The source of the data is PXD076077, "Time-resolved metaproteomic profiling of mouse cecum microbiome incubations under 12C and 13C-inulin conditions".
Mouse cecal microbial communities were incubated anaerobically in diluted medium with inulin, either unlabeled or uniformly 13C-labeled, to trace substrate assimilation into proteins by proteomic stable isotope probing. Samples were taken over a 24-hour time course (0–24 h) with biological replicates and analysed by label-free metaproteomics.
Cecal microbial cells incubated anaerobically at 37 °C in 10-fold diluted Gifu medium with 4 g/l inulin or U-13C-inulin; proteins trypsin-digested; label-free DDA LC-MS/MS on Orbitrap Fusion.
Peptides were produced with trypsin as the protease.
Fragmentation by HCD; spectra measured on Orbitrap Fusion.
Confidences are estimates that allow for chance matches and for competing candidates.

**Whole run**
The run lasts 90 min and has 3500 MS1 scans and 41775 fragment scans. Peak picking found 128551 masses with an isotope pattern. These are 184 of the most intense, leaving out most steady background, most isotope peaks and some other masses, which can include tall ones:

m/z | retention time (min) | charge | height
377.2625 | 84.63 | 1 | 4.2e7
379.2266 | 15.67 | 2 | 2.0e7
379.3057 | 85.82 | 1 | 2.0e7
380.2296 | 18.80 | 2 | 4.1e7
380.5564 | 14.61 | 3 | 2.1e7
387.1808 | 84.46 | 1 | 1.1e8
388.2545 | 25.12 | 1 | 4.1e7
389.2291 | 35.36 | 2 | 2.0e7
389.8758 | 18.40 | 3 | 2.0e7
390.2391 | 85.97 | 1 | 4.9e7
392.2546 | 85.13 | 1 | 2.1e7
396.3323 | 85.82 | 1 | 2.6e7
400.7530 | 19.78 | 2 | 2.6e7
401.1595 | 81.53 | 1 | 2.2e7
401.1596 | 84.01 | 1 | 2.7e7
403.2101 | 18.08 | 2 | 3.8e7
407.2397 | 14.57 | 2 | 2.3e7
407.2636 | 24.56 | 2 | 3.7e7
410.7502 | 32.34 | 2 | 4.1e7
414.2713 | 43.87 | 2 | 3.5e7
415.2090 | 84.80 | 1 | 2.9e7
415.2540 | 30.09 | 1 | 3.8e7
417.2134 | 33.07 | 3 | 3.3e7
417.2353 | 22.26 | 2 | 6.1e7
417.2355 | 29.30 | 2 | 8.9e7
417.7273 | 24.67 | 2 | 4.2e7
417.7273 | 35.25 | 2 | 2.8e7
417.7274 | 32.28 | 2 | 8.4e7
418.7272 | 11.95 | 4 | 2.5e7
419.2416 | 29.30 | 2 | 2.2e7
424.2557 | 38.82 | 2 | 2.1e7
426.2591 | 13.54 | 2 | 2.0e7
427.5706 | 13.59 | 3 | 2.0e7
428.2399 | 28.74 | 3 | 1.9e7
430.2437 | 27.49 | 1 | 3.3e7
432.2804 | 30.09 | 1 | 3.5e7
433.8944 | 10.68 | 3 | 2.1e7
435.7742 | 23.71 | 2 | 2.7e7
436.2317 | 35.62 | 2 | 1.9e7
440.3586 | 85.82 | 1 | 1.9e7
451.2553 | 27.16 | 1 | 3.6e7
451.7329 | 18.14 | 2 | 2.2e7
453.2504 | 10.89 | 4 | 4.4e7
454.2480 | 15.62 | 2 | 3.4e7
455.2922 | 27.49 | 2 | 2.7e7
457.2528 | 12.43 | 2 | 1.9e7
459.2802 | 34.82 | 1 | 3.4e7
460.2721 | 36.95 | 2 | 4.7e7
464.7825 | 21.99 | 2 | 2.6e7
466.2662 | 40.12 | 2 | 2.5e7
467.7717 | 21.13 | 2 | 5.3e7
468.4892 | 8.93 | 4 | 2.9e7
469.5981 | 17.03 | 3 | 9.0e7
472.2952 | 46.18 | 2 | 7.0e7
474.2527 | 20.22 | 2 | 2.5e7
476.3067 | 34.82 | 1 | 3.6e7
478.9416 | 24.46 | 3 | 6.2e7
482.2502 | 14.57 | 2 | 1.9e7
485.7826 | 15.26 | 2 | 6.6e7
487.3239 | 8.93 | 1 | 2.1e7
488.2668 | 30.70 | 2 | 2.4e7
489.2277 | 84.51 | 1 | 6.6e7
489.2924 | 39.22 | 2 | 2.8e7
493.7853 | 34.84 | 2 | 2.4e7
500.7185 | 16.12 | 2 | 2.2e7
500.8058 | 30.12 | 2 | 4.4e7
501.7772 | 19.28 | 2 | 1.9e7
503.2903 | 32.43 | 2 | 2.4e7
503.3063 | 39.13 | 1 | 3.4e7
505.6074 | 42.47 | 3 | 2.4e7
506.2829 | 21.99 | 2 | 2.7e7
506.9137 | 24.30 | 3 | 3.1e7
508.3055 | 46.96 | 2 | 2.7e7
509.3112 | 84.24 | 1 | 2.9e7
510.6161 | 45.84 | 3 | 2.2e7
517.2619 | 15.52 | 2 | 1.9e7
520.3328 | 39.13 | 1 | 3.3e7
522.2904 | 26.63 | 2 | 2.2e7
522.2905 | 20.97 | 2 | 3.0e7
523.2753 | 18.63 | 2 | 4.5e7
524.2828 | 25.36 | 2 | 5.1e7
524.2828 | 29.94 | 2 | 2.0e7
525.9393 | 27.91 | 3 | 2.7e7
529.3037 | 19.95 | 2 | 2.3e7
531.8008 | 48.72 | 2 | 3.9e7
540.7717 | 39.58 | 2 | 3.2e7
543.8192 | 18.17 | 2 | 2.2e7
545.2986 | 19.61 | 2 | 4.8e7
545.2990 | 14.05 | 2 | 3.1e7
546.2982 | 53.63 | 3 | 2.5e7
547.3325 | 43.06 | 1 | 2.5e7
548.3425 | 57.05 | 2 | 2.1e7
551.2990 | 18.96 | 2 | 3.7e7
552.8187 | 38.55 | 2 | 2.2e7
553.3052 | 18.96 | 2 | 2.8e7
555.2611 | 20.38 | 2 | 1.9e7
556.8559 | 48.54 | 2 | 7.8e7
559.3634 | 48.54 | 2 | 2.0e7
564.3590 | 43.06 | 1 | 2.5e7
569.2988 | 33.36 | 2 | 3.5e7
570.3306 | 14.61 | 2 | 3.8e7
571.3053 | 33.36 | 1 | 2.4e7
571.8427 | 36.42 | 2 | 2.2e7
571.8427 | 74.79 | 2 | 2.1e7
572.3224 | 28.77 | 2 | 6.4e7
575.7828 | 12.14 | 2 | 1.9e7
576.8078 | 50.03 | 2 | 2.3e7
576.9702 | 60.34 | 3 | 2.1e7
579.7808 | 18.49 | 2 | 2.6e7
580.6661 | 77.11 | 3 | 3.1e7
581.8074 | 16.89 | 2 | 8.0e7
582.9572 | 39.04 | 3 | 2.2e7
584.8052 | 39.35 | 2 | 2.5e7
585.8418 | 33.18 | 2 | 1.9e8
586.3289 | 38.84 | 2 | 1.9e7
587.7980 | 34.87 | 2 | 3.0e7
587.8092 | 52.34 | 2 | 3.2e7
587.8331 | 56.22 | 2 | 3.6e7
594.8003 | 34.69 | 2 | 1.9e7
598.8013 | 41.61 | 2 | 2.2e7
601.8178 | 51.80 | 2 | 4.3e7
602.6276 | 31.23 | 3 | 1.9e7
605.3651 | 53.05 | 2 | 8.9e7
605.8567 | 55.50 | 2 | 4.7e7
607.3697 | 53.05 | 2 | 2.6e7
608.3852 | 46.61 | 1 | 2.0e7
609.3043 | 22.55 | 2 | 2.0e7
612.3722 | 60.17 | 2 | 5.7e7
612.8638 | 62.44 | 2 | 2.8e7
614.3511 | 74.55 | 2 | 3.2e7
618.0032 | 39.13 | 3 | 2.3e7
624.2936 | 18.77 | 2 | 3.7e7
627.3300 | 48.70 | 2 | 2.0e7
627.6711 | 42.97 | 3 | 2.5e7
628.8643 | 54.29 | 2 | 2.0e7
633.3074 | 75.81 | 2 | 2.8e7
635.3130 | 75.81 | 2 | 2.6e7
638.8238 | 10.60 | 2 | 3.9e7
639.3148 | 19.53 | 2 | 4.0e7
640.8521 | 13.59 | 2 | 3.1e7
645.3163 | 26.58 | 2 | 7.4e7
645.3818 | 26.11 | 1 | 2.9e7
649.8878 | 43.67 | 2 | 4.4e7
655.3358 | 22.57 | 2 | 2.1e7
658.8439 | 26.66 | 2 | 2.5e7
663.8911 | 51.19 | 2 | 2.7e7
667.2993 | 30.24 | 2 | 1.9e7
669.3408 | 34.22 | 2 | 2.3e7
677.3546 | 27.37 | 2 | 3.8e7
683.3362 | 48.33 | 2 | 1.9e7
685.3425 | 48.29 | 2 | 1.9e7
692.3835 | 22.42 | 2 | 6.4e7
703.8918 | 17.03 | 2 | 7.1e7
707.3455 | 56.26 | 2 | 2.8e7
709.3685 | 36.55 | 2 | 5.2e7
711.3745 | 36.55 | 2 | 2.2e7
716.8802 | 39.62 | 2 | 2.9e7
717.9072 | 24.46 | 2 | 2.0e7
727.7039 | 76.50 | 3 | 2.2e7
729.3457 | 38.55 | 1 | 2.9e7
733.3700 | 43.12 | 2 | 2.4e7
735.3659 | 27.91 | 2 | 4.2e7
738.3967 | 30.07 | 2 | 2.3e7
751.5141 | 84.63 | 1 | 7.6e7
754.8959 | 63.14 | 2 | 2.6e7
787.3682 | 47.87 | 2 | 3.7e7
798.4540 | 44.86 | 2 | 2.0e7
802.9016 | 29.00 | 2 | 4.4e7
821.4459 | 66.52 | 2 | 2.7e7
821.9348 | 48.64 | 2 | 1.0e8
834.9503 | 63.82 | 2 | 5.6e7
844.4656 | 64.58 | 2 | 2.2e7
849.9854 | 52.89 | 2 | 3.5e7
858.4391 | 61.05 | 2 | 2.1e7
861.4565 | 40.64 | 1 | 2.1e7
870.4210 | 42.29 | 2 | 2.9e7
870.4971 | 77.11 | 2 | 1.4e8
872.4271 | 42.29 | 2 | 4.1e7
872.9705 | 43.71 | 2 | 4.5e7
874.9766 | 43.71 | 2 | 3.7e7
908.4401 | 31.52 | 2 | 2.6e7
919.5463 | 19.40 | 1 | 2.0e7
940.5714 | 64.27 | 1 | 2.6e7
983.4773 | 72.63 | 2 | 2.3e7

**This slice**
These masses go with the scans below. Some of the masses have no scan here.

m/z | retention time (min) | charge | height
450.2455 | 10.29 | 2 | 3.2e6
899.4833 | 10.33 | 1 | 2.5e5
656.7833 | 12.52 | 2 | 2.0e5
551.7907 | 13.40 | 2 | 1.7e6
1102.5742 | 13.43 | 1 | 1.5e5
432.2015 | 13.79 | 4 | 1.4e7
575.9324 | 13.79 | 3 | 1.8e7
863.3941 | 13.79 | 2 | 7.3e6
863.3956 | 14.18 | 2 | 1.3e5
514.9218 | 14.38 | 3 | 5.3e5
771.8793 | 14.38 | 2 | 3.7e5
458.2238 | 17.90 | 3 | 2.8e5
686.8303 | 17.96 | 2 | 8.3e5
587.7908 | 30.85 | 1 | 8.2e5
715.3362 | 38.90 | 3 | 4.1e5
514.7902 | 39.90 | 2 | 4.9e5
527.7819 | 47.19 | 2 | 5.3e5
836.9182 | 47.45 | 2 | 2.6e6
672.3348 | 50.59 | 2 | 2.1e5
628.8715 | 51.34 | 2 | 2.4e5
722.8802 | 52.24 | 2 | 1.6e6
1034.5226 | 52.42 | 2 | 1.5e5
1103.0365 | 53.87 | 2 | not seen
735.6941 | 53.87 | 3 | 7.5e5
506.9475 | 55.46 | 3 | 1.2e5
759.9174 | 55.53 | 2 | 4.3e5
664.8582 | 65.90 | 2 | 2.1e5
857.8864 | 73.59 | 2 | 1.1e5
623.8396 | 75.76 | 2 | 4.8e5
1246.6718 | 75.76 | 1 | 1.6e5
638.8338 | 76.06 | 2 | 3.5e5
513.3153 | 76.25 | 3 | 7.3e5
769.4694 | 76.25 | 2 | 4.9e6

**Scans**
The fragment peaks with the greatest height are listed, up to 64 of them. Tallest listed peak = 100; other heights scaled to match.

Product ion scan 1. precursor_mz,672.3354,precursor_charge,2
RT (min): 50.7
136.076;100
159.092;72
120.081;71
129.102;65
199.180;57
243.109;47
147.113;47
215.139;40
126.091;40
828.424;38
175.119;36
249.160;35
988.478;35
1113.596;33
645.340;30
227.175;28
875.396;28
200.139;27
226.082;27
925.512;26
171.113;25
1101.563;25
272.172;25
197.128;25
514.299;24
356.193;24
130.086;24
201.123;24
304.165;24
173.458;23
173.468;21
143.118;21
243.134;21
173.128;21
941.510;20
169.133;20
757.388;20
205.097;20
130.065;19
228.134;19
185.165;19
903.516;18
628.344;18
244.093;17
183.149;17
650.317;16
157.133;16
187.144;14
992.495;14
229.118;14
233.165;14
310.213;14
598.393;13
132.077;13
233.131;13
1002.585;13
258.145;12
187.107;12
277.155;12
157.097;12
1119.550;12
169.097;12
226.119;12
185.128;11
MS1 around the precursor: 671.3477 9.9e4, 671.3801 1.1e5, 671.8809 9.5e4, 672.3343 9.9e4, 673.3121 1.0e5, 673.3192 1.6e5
Candidate peptides:
1) NQLLDDMPLER, firm
Ions assigned: 175.119 = y1 | 226.082 = b2-NH3 | 243.109 = b2 | 304.165 = y2 | 356.193 = b3 | 514.299 = y4 | 645.340 = y5 | 875.396 = y7 | 988.478 = y8 | 1101.563 = y9

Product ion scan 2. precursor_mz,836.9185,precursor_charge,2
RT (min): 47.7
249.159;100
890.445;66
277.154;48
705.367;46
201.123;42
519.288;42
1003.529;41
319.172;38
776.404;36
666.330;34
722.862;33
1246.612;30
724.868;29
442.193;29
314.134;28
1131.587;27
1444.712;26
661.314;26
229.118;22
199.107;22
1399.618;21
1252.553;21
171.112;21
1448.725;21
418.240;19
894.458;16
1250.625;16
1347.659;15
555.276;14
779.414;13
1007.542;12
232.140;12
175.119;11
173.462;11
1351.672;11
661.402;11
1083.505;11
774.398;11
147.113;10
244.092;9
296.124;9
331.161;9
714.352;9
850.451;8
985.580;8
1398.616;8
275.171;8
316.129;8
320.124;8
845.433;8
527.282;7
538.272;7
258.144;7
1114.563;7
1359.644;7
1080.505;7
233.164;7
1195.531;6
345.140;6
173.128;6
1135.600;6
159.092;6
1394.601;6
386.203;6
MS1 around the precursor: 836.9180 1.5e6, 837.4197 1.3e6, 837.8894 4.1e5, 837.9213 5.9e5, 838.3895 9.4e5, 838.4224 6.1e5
Candidate peptides:
1) VEPTDQLNAWTVSGR, firm
Ions assigned: 159.092 = Imm-W | 171.112 = internal PT-CO | 175.119 = y1 | 199.107 = internal PT | 201.123 = a2 | 229.118 = b2 | 232.140 = y2 | 244.092 = internal DQ | 296.124 = internal PTD-H2O | 314.134 = internal PTD | 319.172 = y3 | 345.140 = internal TDQ | 418.240 = y4 | 442.193 = internal PTDQ | 519.288 = y5 | 555.276 = internal PTDQL | 705.367 = y6 | 714.352 = y13-NH3^2 | 722.862 = y13^2 | 776.404 = y7 | 890.445 = y8 | 1003.529 = y9 | 1114.563 = y10-NH3 | 1131.587 = y10 | 1246.612 = y11 | 1347.659 = y12 | 1444.712 = y13

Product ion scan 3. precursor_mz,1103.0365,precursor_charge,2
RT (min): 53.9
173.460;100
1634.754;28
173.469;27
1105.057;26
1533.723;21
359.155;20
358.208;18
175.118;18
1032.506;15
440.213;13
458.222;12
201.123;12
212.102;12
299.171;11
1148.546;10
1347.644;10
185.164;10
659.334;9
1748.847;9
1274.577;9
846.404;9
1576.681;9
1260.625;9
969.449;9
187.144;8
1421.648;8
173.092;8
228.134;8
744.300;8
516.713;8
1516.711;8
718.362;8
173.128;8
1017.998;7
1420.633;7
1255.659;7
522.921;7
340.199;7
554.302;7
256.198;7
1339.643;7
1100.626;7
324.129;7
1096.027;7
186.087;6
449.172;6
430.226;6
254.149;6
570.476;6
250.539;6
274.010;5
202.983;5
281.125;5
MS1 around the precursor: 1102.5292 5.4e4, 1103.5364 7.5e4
Candidate peptides:
1) TAADVLTGESLDSVEYHEIR, firm
Ions assigned: 173.092 = b2 | 175.118 = y1 | 359.155 = b4 | 430.226 = a5 | 440.213 = b5-H2O | 458.222 = b5 | 554.302 = y4 | 846.404 = y6 | 1032.506 = y8 | 1260.625 = y10 | 1347.644 = y11 | 1533.723 = y13 | 1634.754 = y14

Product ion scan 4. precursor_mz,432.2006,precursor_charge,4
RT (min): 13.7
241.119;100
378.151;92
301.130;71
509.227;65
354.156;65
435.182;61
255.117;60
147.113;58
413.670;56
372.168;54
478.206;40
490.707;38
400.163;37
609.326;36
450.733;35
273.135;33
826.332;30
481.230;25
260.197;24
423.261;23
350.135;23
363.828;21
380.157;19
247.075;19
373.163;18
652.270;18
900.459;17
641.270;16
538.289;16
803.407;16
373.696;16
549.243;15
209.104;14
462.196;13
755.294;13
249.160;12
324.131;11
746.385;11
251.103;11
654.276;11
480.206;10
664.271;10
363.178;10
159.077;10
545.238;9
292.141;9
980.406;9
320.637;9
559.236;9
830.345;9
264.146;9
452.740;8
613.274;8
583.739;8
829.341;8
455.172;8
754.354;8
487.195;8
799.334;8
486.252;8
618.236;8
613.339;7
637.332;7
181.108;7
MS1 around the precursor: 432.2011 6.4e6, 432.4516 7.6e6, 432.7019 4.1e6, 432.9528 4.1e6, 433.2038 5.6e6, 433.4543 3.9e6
Candidate peptides:
1) HYAHMDAPGHADYIK, firm
Ions assigned: 147.113 = y1 | 181.108 = internal AH-CO | 209.104 = internal AH | 247.075 = internal MD | 255.117 = b4^2 | 260.197 = y2 | 273.135 = a2 | 292.141 = internal PGH | 301.130 = b2 | 320.637 = b5^2 | 324.131 = internal HAD | 350.135 = internal ADY | 354.156 = b3-H2O | 363.178 = internal APGH | 372.168 = b3 | 373.163 = b10^3 | 373.696 = y6^2 | 378.151 = b6^2 | 413.670 = b7^2 | 423.261 = y3 | 435.182 = b12^3 | 450.733 = y8^2 | 455.172 = internal AHMD | 462.196 = b8^2 | 478.206 = internal PGHAD | 481.230 = a4 | 486.252 = y9^2 | 487.195 = internal HADY | 490.707 = b9^2 | 509.227 = b4 | 538.289 = y4 | 559.236 = b10^2 | 609.326 = y5 | 641.270 = internal PGHADY | 652.270 = b12^2 | 746.385 = y6 | 755.294 = b6 | 803.407 = y7 | 826.332 = b7 | 900.459 = y8 | 980.406 = b9

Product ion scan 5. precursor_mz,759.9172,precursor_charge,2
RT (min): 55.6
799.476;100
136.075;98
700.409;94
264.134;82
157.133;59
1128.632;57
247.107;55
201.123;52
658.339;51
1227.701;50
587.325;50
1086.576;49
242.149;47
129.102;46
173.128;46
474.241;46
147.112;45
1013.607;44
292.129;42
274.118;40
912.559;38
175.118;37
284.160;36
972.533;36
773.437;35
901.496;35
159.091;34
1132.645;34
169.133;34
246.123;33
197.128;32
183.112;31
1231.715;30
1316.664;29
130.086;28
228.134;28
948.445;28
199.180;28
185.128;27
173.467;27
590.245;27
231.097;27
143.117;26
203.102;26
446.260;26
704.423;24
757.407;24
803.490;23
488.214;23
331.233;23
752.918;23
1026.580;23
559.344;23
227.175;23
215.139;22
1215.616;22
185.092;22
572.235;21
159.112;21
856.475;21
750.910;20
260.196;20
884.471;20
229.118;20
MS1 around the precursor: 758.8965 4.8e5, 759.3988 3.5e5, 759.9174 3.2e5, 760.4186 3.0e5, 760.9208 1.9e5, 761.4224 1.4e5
Candidate peptides:
1) QYVDTLVIIANNR, firm
Ions assigned: 136.075 = Imm-Y | 175.118 = y1 | 264.134 = a2 | 274.118 = b2-H2O | 292.129 = b2 | 474.241 = y4 | 488.214 = b4-H2O | 587.325 = y5 | 590.245 = b5-NH3 | 700.409 = y6 | 750.910 = precursor-H2O^2 | 799.476 = y7 | 912.559 = y8 | 1013.607 = y9 | 1128.632 = y10 | 1227.701 = y11

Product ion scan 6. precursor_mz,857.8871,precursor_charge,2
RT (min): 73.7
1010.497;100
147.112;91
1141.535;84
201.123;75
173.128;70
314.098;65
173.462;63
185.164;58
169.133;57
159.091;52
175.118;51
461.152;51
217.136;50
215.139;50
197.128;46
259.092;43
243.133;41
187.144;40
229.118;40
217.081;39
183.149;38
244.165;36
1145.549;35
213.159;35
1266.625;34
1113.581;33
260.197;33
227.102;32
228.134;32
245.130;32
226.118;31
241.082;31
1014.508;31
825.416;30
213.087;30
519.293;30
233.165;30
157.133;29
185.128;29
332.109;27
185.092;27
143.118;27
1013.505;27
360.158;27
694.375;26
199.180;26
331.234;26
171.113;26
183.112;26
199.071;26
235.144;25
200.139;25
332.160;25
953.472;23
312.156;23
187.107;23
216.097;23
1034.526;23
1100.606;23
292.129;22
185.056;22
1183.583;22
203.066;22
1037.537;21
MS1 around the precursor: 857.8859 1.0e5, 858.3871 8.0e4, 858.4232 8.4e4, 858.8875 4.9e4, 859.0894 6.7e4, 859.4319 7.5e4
Candidate peptides:
1) DSEELMGQMFTDAIK, firm
Ions assigned: 147.112 = y1 | 185.056 = b2-H2O | 203.066 = b2 | 260.197 = y2 | 314.098 = b3-H2O | 331.234 = y3 | 332.109 = b3 | 461.152 = b4 | 694.375 = y6 | 825.416 = y7 | 953.472 = y8 | 1010.497 = y9 | 1141.535 = y10

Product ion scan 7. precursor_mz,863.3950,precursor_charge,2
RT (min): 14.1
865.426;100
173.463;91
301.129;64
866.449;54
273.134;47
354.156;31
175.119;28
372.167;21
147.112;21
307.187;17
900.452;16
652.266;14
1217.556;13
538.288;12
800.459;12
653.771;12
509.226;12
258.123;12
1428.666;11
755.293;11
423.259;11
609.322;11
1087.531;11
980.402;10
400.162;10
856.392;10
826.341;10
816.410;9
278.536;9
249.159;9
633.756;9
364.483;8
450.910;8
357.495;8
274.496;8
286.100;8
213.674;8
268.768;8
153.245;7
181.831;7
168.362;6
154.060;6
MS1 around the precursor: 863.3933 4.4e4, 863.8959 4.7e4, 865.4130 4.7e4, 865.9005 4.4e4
Same neutral mass as scan 4, in a different charge state and at about the same time. Recurring here: scan 4's b6, b9, b12^2, y1, y3, y4, y5 and y8.
Candidate peptides:
1) HYAHMDAPGHADYIK, firm
Ions assigned: 147.112 = y1 | 273.134 = a2 | 301.129 = b2 | 354.156 = b3-H2O | 372.167 = b3 | 423.259 = y3 | 509.226 = b4 | 538.288 = y4 | 609.322 = y5 | 652.266 = b12^2 | 755.293 = b6 | 900.452 = y8 | 980.402 = b9 | 1217.556 = y11

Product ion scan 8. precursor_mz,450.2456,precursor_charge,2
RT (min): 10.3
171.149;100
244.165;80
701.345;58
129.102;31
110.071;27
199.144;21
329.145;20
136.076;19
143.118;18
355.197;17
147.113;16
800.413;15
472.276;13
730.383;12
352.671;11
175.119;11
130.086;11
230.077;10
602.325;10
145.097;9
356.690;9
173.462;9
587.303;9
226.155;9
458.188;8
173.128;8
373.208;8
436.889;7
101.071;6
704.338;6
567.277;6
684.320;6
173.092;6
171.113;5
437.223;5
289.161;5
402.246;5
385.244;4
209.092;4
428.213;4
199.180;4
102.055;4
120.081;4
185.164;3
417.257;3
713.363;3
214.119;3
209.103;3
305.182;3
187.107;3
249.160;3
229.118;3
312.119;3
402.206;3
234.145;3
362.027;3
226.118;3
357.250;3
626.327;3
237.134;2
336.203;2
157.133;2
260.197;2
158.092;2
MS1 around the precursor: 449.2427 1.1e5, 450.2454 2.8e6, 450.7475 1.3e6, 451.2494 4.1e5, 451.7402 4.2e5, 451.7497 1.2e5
Candidate peptides:
1) VVNDVEPK, firm
Ions assigned: 102.055 = Imm-E | 129.102 = y1-H2O | 130.086 = y1-NH3 | 147.113 = y1 | 171.149 = a2 | 199.144 = b2 | 214.119 = internal VN | 226.155 = y2-H2O | 229.118 = internal VE | 230.077 = internal ND | 244.165 = y2 | 329.145 = internal VND | 355.197 = y3-H2O | 373.208 = y3 | 428.213 = b4 | 458.188 = internal NDVE | 472.276 = y4 | 587.303 = y5 | 684.320 = y6-NH3 | 701.345 = y6 | 800.413 = y7

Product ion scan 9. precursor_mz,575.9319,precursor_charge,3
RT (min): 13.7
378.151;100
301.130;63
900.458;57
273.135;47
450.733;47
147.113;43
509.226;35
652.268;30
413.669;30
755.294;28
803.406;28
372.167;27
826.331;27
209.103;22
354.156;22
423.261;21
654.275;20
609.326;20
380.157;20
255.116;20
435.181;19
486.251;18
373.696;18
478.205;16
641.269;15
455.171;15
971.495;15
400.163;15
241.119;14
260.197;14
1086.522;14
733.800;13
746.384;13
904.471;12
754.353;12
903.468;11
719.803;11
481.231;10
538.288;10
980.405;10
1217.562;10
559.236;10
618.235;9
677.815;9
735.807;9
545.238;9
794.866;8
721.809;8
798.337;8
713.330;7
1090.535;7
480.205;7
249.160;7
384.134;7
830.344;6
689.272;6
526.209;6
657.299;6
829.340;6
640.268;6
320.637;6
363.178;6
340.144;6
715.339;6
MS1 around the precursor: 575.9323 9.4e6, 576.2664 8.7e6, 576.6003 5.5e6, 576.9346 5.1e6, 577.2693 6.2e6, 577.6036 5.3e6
Same neutral mass as scan 4, at another charge and at about the same time. Recurring here: that scan's y4, y5, y6, y6^2, y7, y8, y8^2 and y9^2.
Candidate peptides:
1) HYAHMDAPGHADYIK, firm
Ions assigned: 147.113 = y1 | 209.103 = internal AH | 255.116 = b4^2 | 260.197 = y2 | 273.135 = a2 | 301.130 = b2 | 320.637 = b5^2 | 340.144 = internal AHM | 354.156 = b3-H2O | 363.178 = internal APGH | 372.167 = b3 | 373.696 = y6^2 | 378.151 = b6^2 | 384.134 = internal HMD | 413.669 = b7^2 | 423.261 = y3 | 450.733 = y8^2 | 455.171 = internal AHMD | 478.205 = internal PGHAD | 481.231 = a4 | 486.251 = y9^2 | 509.226 = b4 | 538.288 = y4 | 559.236 = b10^2 | 609.326 = y5 | 640.268 = b5 | 641.269 = internal PGHADY | 652.268 = b12^2 | 677.815 = y12^2 | 713.330 = y13^2 | 733.800 = b13^2 | 746.384 = y6 | 755.294 = b6 | 794.866 = y14^2 | 798.337 = a7 | 803.406 = y7 | 826.331 = b7 | 900.458 = y8 | 971.495 = y9 | 980.405 = b9 | 1086.522 = y10 | 1217.562 = y11

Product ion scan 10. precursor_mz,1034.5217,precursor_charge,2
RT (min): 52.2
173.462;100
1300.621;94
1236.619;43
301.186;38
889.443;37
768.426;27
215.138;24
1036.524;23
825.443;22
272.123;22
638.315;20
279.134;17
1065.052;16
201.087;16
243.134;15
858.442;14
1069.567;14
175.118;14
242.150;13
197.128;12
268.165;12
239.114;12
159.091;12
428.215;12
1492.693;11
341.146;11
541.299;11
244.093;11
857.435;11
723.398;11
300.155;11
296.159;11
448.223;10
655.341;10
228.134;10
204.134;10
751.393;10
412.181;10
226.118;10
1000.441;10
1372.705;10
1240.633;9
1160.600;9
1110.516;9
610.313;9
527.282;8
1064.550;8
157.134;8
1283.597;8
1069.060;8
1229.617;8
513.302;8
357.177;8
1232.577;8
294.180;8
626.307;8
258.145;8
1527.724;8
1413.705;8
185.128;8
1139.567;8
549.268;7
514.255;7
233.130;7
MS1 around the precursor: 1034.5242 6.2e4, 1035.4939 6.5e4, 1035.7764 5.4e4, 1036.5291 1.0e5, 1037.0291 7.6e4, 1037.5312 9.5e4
Candidate peptides:
1) AGLGELNLPANEPGSSIM[Oxidation]PGK, good
Ions assigned: 204.134 = y2 | 228.134 = internal GLG | 242.150 = b3 | 300.155 = internal LGE | 301.186 = y3 | 341.146 = internal NEP | 357.177 = internal ELN | 412.181 = internal PANE | 428.215 = b5 | 448.223 = y4 | 513.302 = a6 | 541.299 = b6 | 638.315 = b7-NH3 | 655.341 = b7 | 751.393 = b8-NH3 | 768.426 = b8 | 825.443 = y9-CH4SO | 889.443 = y9 | 1139.567 = y12-CH4SO | 1236.619 = y13-CH4SO | 1283.597 = y13-NH3 | 1300.621 = y13 | 1413.705 = y14

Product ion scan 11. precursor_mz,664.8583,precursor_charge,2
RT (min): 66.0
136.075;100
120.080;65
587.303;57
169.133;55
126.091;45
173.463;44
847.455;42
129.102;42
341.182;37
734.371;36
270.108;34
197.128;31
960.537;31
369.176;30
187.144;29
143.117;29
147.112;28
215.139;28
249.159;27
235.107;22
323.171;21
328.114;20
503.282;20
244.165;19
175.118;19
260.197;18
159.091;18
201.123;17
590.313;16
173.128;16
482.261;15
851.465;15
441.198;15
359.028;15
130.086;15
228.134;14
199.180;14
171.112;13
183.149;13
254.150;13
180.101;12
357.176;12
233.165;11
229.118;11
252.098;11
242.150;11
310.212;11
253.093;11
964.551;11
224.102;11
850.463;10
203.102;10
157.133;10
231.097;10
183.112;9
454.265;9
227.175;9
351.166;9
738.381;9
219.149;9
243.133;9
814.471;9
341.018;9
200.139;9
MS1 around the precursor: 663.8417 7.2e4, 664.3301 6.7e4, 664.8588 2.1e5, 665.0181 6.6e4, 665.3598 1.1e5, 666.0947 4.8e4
Candidate peptides:
1) DGPVIIFPDDLK, fair
2) DGPVIIFPDDIK, speculative
Ions assigned, assuming the first: 120.080 = Imm-F | 129.102 = y1-H2O | 130.086 = y1-NH3 | 147.112 = y1 | 252.098 = b3-H2O | 254.150 = internal GPV | 260.197 = y2 | 270.108 = b3 | 310.212 = internal PVI | 328.114 = internal PDD | 341.182 = a4 | 351.166 = b4-H2O | 369.176 = b4 | 441.198 = internal PDDL | 454.265 = a5 | 482.261 = b5 | 587.303 = y5 | 734.371 = y6 | 847.455 = y7 | 960.537 = y8

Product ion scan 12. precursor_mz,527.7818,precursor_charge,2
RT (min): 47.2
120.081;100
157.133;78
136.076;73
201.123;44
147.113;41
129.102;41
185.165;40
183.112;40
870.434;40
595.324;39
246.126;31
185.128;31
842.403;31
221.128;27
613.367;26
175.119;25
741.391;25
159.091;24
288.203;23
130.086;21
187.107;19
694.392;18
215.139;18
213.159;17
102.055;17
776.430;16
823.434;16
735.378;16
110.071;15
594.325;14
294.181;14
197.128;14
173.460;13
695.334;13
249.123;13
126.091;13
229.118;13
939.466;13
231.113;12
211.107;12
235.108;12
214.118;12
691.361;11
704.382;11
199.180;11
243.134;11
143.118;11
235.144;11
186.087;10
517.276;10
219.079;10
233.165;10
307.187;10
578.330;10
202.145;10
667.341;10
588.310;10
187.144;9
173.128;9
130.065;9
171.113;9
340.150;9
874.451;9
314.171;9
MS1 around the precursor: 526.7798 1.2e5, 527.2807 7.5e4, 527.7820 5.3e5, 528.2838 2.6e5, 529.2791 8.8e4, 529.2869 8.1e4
Candidate peptides:
1) ALEFFNSVK, firm
Ions assigned: 102.055 = Imm-E | 120.081 = Imm-F | 129.102 = y1-H2O | 130.086 = y1-NH3 | 147.113 = y1 | 157.133 = a2 | 185.128 = b2 | 314.171 = b3 | 594.325 = y5 | 741.391 = y6 | 870.434 = y7

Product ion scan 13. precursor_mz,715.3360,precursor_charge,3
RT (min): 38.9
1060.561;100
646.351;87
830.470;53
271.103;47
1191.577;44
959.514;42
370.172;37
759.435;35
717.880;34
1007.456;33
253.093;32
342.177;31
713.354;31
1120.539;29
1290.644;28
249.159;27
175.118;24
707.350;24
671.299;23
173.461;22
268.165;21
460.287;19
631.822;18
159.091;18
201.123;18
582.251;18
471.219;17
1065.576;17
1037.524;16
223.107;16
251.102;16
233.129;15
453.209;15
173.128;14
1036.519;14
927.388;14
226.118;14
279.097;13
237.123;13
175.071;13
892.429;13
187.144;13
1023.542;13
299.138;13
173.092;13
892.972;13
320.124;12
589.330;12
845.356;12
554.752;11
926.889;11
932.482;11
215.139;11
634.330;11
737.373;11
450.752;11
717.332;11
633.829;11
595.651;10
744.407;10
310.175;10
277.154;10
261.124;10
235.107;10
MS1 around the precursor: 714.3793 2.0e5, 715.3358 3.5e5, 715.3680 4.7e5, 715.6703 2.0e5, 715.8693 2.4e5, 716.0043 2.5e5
Candidate peptides: none found

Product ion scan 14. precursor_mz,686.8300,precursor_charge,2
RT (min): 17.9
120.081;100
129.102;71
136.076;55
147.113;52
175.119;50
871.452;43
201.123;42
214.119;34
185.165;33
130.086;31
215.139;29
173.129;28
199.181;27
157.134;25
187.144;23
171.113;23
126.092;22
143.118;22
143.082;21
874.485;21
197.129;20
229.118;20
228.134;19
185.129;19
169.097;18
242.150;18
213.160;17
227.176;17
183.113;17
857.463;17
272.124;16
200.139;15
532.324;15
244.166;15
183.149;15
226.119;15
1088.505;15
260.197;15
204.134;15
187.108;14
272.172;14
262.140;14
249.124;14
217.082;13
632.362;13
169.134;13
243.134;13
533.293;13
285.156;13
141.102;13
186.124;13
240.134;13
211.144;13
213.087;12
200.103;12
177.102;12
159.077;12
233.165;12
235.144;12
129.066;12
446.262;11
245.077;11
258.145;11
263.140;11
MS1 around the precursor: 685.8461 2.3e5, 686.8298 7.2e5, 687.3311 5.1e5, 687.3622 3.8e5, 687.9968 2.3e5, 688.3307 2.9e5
Candidate peptides:
1) AAAAGC[Carbamidomethyl]PDAAAAIDK, firm
Ions assigned: 129.102 = y1-H2O | 130.086 = y1-NH3 | 143.082 = b2 | 147.113 = y1 | 186.124 = a3 | 214.119 = b3 | 262.140 = y2 | 285.156 = b4 | 446.262 = y4 | 871.452 = y9 | 1088.505 = y11

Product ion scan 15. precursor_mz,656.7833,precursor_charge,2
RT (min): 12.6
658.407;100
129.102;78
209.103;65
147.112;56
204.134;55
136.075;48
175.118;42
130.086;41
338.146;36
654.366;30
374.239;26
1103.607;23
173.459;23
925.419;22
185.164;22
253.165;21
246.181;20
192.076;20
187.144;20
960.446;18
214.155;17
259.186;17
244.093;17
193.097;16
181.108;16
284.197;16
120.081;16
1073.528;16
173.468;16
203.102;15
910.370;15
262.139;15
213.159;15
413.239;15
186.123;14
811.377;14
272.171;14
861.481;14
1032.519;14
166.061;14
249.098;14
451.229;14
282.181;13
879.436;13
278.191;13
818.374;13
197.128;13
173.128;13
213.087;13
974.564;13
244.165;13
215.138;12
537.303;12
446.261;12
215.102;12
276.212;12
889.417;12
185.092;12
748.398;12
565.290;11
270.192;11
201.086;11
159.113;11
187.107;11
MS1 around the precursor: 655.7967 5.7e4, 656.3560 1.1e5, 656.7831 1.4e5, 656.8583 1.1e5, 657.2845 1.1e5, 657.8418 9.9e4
Candidate peptides:
1) GSDQNC[Carbamidomethyl]NYGIGK, firm
Ions assigned: 129.102 = y1-H2O | 130.086 = y1-NH3 | 136.075 = Imm-Y | 147.112 = y1 | 186.123 = y2-H2O | 187.107 = y2-NH3 | 204.134 = y2 | 374.239 = y4 | 537.303 = y5 | 811.377 = y7 | 925.419 = y8

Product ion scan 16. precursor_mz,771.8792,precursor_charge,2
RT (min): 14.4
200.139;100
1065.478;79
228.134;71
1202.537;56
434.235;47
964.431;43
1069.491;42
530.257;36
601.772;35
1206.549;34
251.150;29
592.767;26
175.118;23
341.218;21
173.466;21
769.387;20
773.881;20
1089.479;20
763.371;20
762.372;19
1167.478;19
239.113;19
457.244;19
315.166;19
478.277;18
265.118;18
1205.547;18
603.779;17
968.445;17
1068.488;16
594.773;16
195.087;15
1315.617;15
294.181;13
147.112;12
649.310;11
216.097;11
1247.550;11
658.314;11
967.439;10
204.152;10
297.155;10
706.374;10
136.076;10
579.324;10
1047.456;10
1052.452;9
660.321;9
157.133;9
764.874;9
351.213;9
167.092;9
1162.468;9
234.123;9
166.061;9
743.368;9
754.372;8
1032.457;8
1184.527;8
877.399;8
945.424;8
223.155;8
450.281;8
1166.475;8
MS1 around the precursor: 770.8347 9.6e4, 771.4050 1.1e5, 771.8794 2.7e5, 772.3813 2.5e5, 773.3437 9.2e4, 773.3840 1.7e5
Candidate peptides:
1) NIIHTSDNVDSATR, firm
Ions assigned: 175.118 = y1 | 200.139 = a2 | 223.155 = internal IH-CO | 228.134 = b2 | 239.113 = internal HT | 251.150 = internal IH | 341.218 = b3 | 434.235 = y4 | 450.281 = a4 | 478.277 = b4 | 579.324 = b5 | 592.767 = y11-H2O^2 | 601.772 = y11^2 | 649.310 = y12-H2O^2 | 658.314 = y12^2 | 762.372 = y7 | 763.371 = precursor-NH3^2 | 877.399 = y8 | 964.431 = y9 | 1065.478 = y10 | 1184.527 = y11-H2O | 1202.537 = y11 | 1315.617 = y12

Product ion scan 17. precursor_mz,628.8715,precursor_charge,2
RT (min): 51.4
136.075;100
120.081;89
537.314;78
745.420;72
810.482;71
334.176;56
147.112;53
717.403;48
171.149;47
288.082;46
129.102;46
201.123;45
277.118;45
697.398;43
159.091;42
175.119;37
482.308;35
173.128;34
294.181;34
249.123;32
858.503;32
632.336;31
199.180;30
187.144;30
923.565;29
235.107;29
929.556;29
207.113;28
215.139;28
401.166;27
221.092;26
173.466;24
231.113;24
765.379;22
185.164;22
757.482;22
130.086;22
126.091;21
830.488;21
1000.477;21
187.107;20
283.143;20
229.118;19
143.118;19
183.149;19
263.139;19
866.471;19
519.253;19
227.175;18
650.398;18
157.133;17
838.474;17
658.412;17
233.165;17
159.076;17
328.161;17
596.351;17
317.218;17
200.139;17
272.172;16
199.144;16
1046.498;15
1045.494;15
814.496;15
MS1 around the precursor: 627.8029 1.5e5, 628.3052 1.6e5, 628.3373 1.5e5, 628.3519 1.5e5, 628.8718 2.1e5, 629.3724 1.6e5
Candidate peptides:
1) YGLIITNPPIR, firm
Ions assigned: 136.075 = Imm-Y | 175.119 = y1 | 221.092 = b2 | 334.176 = b3 | 482.308 = y4 | 596.351 = y5 | 697.398 = y6 | 810.482 = y7 | 923.565 = y8

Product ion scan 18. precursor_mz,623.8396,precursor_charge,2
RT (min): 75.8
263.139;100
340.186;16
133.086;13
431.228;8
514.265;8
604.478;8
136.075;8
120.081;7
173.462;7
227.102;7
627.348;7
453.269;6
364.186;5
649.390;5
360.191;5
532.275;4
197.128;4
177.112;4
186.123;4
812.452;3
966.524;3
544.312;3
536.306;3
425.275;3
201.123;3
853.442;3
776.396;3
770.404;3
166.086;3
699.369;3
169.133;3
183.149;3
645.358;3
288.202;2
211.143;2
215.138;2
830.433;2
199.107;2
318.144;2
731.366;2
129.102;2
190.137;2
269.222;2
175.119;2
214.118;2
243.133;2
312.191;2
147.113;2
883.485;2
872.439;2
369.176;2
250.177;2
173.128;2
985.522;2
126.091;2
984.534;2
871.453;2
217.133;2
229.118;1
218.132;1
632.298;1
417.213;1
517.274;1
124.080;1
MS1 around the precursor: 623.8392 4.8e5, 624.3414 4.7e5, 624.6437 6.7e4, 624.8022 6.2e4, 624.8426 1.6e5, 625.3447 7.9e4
Candidate peptides:
1) IPEIPVYATPF, firm
Ions assigned: 120.081 = Imm-F | 136.075 = Imm-Y | 166.086 = y1 | 169.133 = internal PV-CO | 183.149 = a2 | 197.128 = internal PV | 199.107 = internal TP | 211.143 = b2 | 215.138 = internal EI-CO | 227.102 = internal PE | 243.133 = internal EI | 263.139 = y2 | 312.191 = a3 | 340.186 = b3 | 360.191 = internal PVY | 364.186 = y3 | 417.213 = y4-H2O | 425.275 = a4 | 431.228 = internal PVYA | 453.269 = b4 | 532.275 = internal PVYAT | 536.306 = internal PEIPV | 649.390 = b6 | 699.369 = internal PEIPVY | 776.396 = y7-H2O | 812.452 = b7 | 883.485 = b8 | 966.524 = b9-H2O | 984.534 = b9

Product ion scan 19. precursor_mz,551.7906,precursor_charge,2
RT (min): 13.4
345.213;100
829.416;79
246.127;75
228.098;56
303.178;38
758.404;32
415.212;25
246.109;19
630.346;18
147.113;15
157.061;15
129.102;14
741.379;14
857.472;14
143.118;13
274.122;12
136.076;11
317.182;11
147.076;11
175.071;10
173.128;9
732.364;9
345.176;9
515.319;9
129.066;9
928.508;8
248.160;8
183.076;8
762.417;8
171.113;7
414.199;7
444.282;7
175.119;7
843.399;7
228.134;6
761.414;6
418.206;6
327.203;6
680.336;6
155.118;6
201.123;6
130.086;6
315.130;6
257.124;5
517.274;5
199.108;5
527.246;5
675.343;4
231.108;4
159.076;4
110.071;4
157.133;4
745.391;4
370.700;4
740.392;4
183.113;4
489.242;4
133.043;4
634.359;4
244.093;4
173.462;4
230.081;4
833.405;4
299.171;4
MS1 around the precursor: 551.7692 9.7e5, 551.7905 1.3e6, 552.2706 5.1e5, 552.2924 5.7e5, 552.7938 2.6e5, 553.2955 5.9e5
Candidate peptides:
1) SSAVQDAVPTK, firm
Ions assigned: 129.102 = y1-H2O | 130.086 = y1-NH3 | 143.118 = internal AV-CO | 147.076 = a2 | 147.113 = y1 | 157.061 = b2-H2O | 159.076 = internal SA | 171.113 = internal AV | 175.071 = b2 | 199.108 = internal PT | 228.098 = b3-H2O | 228.134 = internal VQ | 244.093 = internal QD | 246.109 = b3 | 248.160 = y2 | 299.171 = internal AVQ | 315.130 = internal QDA | 317.182 = a4 | 327.203 = y3-H2O | 345.176 = b4 | 345.213 = y3 | 370.700 = y7-H2O^2 | 414.199 = internal AVQD | 444.282 = y4 | 515.319 = y5 | 630.346 = y6 | 740.392 = y7-H2O | 741.379 = y7-NH3 | 758.404 = y7 | 857.472 = y8 | 928.508 = y9

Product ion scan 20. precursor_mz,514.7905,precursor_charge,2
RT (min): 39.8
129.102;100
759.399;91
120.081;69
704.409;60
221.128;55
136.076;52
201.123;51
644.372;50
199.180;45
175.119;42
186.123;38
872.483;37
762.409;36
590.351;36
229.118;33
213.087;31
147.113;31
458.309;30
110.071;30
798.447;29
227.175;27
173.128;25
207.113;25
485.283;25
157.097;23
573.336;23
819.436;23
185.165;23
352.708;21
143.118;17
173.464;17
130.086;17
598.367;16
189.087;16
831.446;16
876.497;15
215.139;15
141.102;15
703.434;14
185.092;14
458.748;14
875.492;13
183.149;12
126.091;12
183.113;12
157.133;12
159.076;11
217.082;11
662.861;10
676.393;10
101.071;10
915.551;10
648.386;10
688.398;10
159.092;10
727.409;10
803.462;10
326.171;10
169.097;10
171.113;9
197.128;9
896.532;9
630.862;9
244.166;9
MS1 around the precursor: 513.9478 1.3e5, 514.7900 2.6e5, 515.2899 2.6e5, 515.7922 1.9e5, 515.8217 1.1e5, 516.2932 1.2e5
Candidate peptides:
1) GVIDADALVR, firm
Ions assigned: 129.102 = a2 | 157.097 = b2 | 175.119 = y1 | 458.309 = y4 | 573.336 = y5 | 644.372 = y6 | 759.399 = y7 | 872.483 = y8

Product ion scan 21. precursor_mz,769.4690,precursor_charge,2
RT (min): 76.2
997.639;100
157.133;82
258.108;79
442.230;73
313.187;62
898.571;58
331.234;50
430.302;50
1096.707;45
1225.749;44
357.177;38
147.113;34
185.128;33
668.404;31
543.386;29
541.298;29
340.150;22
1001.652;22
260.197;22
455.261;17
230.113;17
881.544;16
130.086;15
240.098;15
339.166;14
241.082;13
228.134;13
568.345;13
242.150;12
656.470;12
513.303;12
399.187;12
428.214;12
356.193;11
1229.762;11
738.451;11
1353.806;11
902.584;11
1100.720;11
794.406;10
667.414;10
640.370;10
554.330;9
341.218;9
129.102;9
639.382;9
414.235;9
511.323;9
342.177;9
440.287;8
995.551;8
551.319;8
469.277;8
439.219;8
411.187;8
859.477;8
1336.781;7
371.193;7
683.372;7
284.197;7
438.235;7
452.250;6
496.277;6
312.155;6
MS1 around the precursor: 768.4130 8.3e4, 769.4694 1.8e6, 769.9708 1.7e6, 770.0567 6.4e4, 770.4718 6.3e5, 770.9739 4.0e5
Candidate peptides:
1) AIQEVVQNIIVAIK, firm
Ions assigned: 129.102 = y1-H2O | 130.086 = y1-NH3 | 147.113 = y1 | 157.133 = a2 | 185.128 = b2 | 228.134 = internal VQ | 230.113 = internal QE-CO | 240.098 = internal QE-H2O | 242.150 = internal IQ | 258.108 = internal QE | 260.197 = y2 | 284.197 = internal IVA | 313.187 = b3 | 331.234 = y3 | 339.166 = internal QEV-H2O | 341.218 = internal NII | 342.177 = internal VQN | 356.193 = internal QNI | 357.177 = internal QEV | 371.193 = internal IQE | 414.235 = a4 | 430.302 = y4 | 440.287 = internal NIIV | 442.230 = b4 | 455.261 = internal VQNI | 469.277 = internal QNII | 513.303 = a5 | 541.298 = b5 | 543.386 = y5 | 640.370 = b6 | 656.470 = y6 | 668.404 = y12-H2O^2 | 881.544 = y8-NH3 | 898.571 = y8 | 995.551 = b9 | 997.639 = y9 | 1096.707 = y10 | 1225.749 = y11 | 1336.781 = y12-NH3 | 1353.806 = y12

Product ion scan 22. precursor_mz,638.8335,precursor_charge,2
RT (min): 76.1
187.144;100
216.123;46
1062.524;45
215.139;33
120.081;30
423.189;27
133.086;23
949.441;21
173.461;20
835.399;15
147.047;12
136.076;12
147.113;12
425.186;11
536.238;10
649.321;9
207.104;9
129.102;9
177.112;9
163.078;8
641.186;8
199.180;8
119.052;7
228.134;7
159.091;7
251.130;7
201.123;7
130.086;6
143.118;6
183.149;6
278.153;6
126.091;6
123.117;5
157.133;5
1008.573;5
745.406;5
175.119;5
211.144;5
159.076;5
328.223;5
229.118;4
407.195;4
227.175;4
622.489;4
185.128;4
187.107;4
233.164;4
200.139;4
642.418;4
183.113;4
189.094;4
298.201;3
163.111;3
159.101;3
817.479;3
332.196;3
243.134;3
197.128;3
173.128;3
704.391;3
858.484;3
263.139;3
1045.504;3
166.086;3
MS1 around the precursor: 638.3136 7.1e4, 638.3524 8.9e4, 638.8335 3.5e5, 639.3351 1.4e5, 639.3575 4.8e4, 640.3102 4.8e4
Candidate peptides:
1) TILNWLEEMK, firm
Ions assigned: 129.102 = y1-H2O | 130.086 = y1-NH3 | 147.113 = y1 | 159.091 = Imm-W | 187.144 = a2 | 197.128 = b2-H2O | 199.180 = internal IL-CO | 200.139 = internal LN-CO | 215.139 = b2 | 227.175 = internal IL | 228.134 = internal LN | 243.134 = internal LE | 278.153 = y2 | 328.223 = b3 | 407.195 = y3 | 536.238 = y4 | 649.321 = y5 | 835.399 = y6 | 949.441 = y7 | 1045.504 = y8-NH3 | 1062.524 = y8

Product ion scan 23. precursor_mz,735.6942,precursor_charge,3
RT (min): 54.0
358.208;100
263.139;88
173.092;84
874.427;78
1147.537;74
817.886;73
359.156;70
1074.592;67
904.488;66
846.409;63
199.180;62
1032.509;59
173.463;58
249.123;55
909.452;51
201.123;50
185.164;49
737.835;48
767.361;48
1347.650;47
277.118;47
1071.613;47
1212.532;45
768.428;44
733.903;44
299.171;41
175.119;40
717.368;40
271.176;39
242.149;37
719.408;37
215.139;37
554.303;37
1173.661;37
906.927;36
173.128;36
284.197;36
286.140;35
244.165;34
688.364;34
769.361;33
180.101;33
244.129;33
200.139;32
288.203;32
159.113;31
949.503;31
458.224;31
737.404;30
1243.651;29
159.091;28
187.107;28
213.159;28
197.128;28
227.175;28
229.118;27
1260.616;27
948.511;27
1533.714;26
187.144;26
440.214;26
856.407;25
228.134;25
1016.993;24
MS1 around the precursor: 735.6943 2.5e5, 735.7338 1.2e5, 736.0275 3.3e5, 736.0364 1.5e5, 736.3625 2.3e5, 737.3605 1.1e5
The same neutral mass as scan 3, at another charge and at about the same time. Recurring here: that scan's b4, b5, y1, y4, y6, y8, y11 and y13.
Candidate peptides:
1) TAADVLTGESLDSVEYHEIR, firm
Ions assigned: 173.092 = b2 | 175.119 = y1 | 244.129 = b3 | 271.176 = y2-NH3 | 286.140 = internal ADV | 288.203 = y2 | 359.156 = b4 | 440.214 = b5-H2O | 458.224 = b5 | 554.303 = y4 | 717.368 = y5 | 767.361 = y13^2 | 817.886 = y14^2 | 846.409 = y6 | 874.427 = y15^2 | 1016.993 = y18^2 | 1032.509 = y8 | 1147.537 = y9 | 1347.650 = y11 | 1533.714 = y13

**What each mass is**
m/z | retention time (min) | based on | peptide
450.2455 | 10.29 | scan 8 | VVNDVEPK
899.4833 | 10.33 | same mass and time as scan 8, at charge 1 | VVNDVEPK
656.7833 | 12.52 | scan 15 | GSDQNC[Carbamidomethyl]NYGIGK
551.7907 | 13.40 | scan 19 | SSAVQDAVPTK
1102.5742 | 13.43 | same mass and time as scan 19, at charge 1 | SSAVQDAVPTK
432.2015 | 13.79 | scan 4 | HYAHMDAPGHADYIK
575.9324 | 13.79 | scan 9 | HYAHMDAPGHADYIK
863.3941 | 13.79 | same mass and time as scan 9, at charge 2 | HYAHMDAPGHADYIK
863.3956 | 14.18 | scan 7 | HYAHMDAPGHADYIK
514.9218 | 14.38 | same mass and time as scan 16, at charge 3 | NIIHTSDNVDSATR
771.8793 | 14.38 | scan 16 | NIIHTSDNVDSATR
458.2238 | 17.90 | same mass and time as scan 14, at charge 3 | AAAAGC[Carbamidomethyl]PDAAAAIDK
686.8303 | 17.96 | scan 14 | AAAAGC[Carbamidomethyl]PDAAAAIDK
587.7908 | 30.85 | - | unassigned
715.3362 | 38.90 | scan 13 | unassigned
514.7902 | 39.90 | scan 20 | GVIDADALVR
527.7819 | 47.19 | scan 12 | ALEFFNSVK
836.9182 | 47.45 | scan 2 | VEPTDQLNAWTVSGR
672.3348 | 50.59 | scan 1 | NQLLDDMPLER
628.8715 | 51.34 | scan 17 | YGLIITNPPIR
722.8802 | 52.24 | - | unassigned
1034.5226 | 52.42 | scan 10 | AGLGELNLPANEPGSSIM[Oxidation]PGK
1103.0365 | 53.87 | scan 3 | TAADVLTGESLDSVEYHEIR
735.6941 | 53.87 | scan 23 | TAADVLTGESLDSVEYHEIR
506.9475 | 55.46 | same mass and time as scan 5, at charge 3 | QYVDTLVIIANNR
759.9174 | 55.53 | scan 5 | QYVDTLVIIANNR
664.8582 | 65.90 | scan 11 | DGPVIIFPDDLK (I or L uncertain)
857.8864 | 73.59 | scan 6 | DSEELMGQMFTDAIK
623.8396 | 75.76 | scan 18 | IPEIPVYATPF
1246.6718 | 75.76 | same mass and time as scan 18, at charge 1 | IPEIPVYATPF
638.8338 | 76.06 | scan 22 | TILNWLEEMK
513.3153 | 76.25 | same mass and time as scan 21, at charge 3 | AIQEVVQNIIVAIK
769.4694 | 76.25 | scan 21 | AIQEVVQNIIVAIK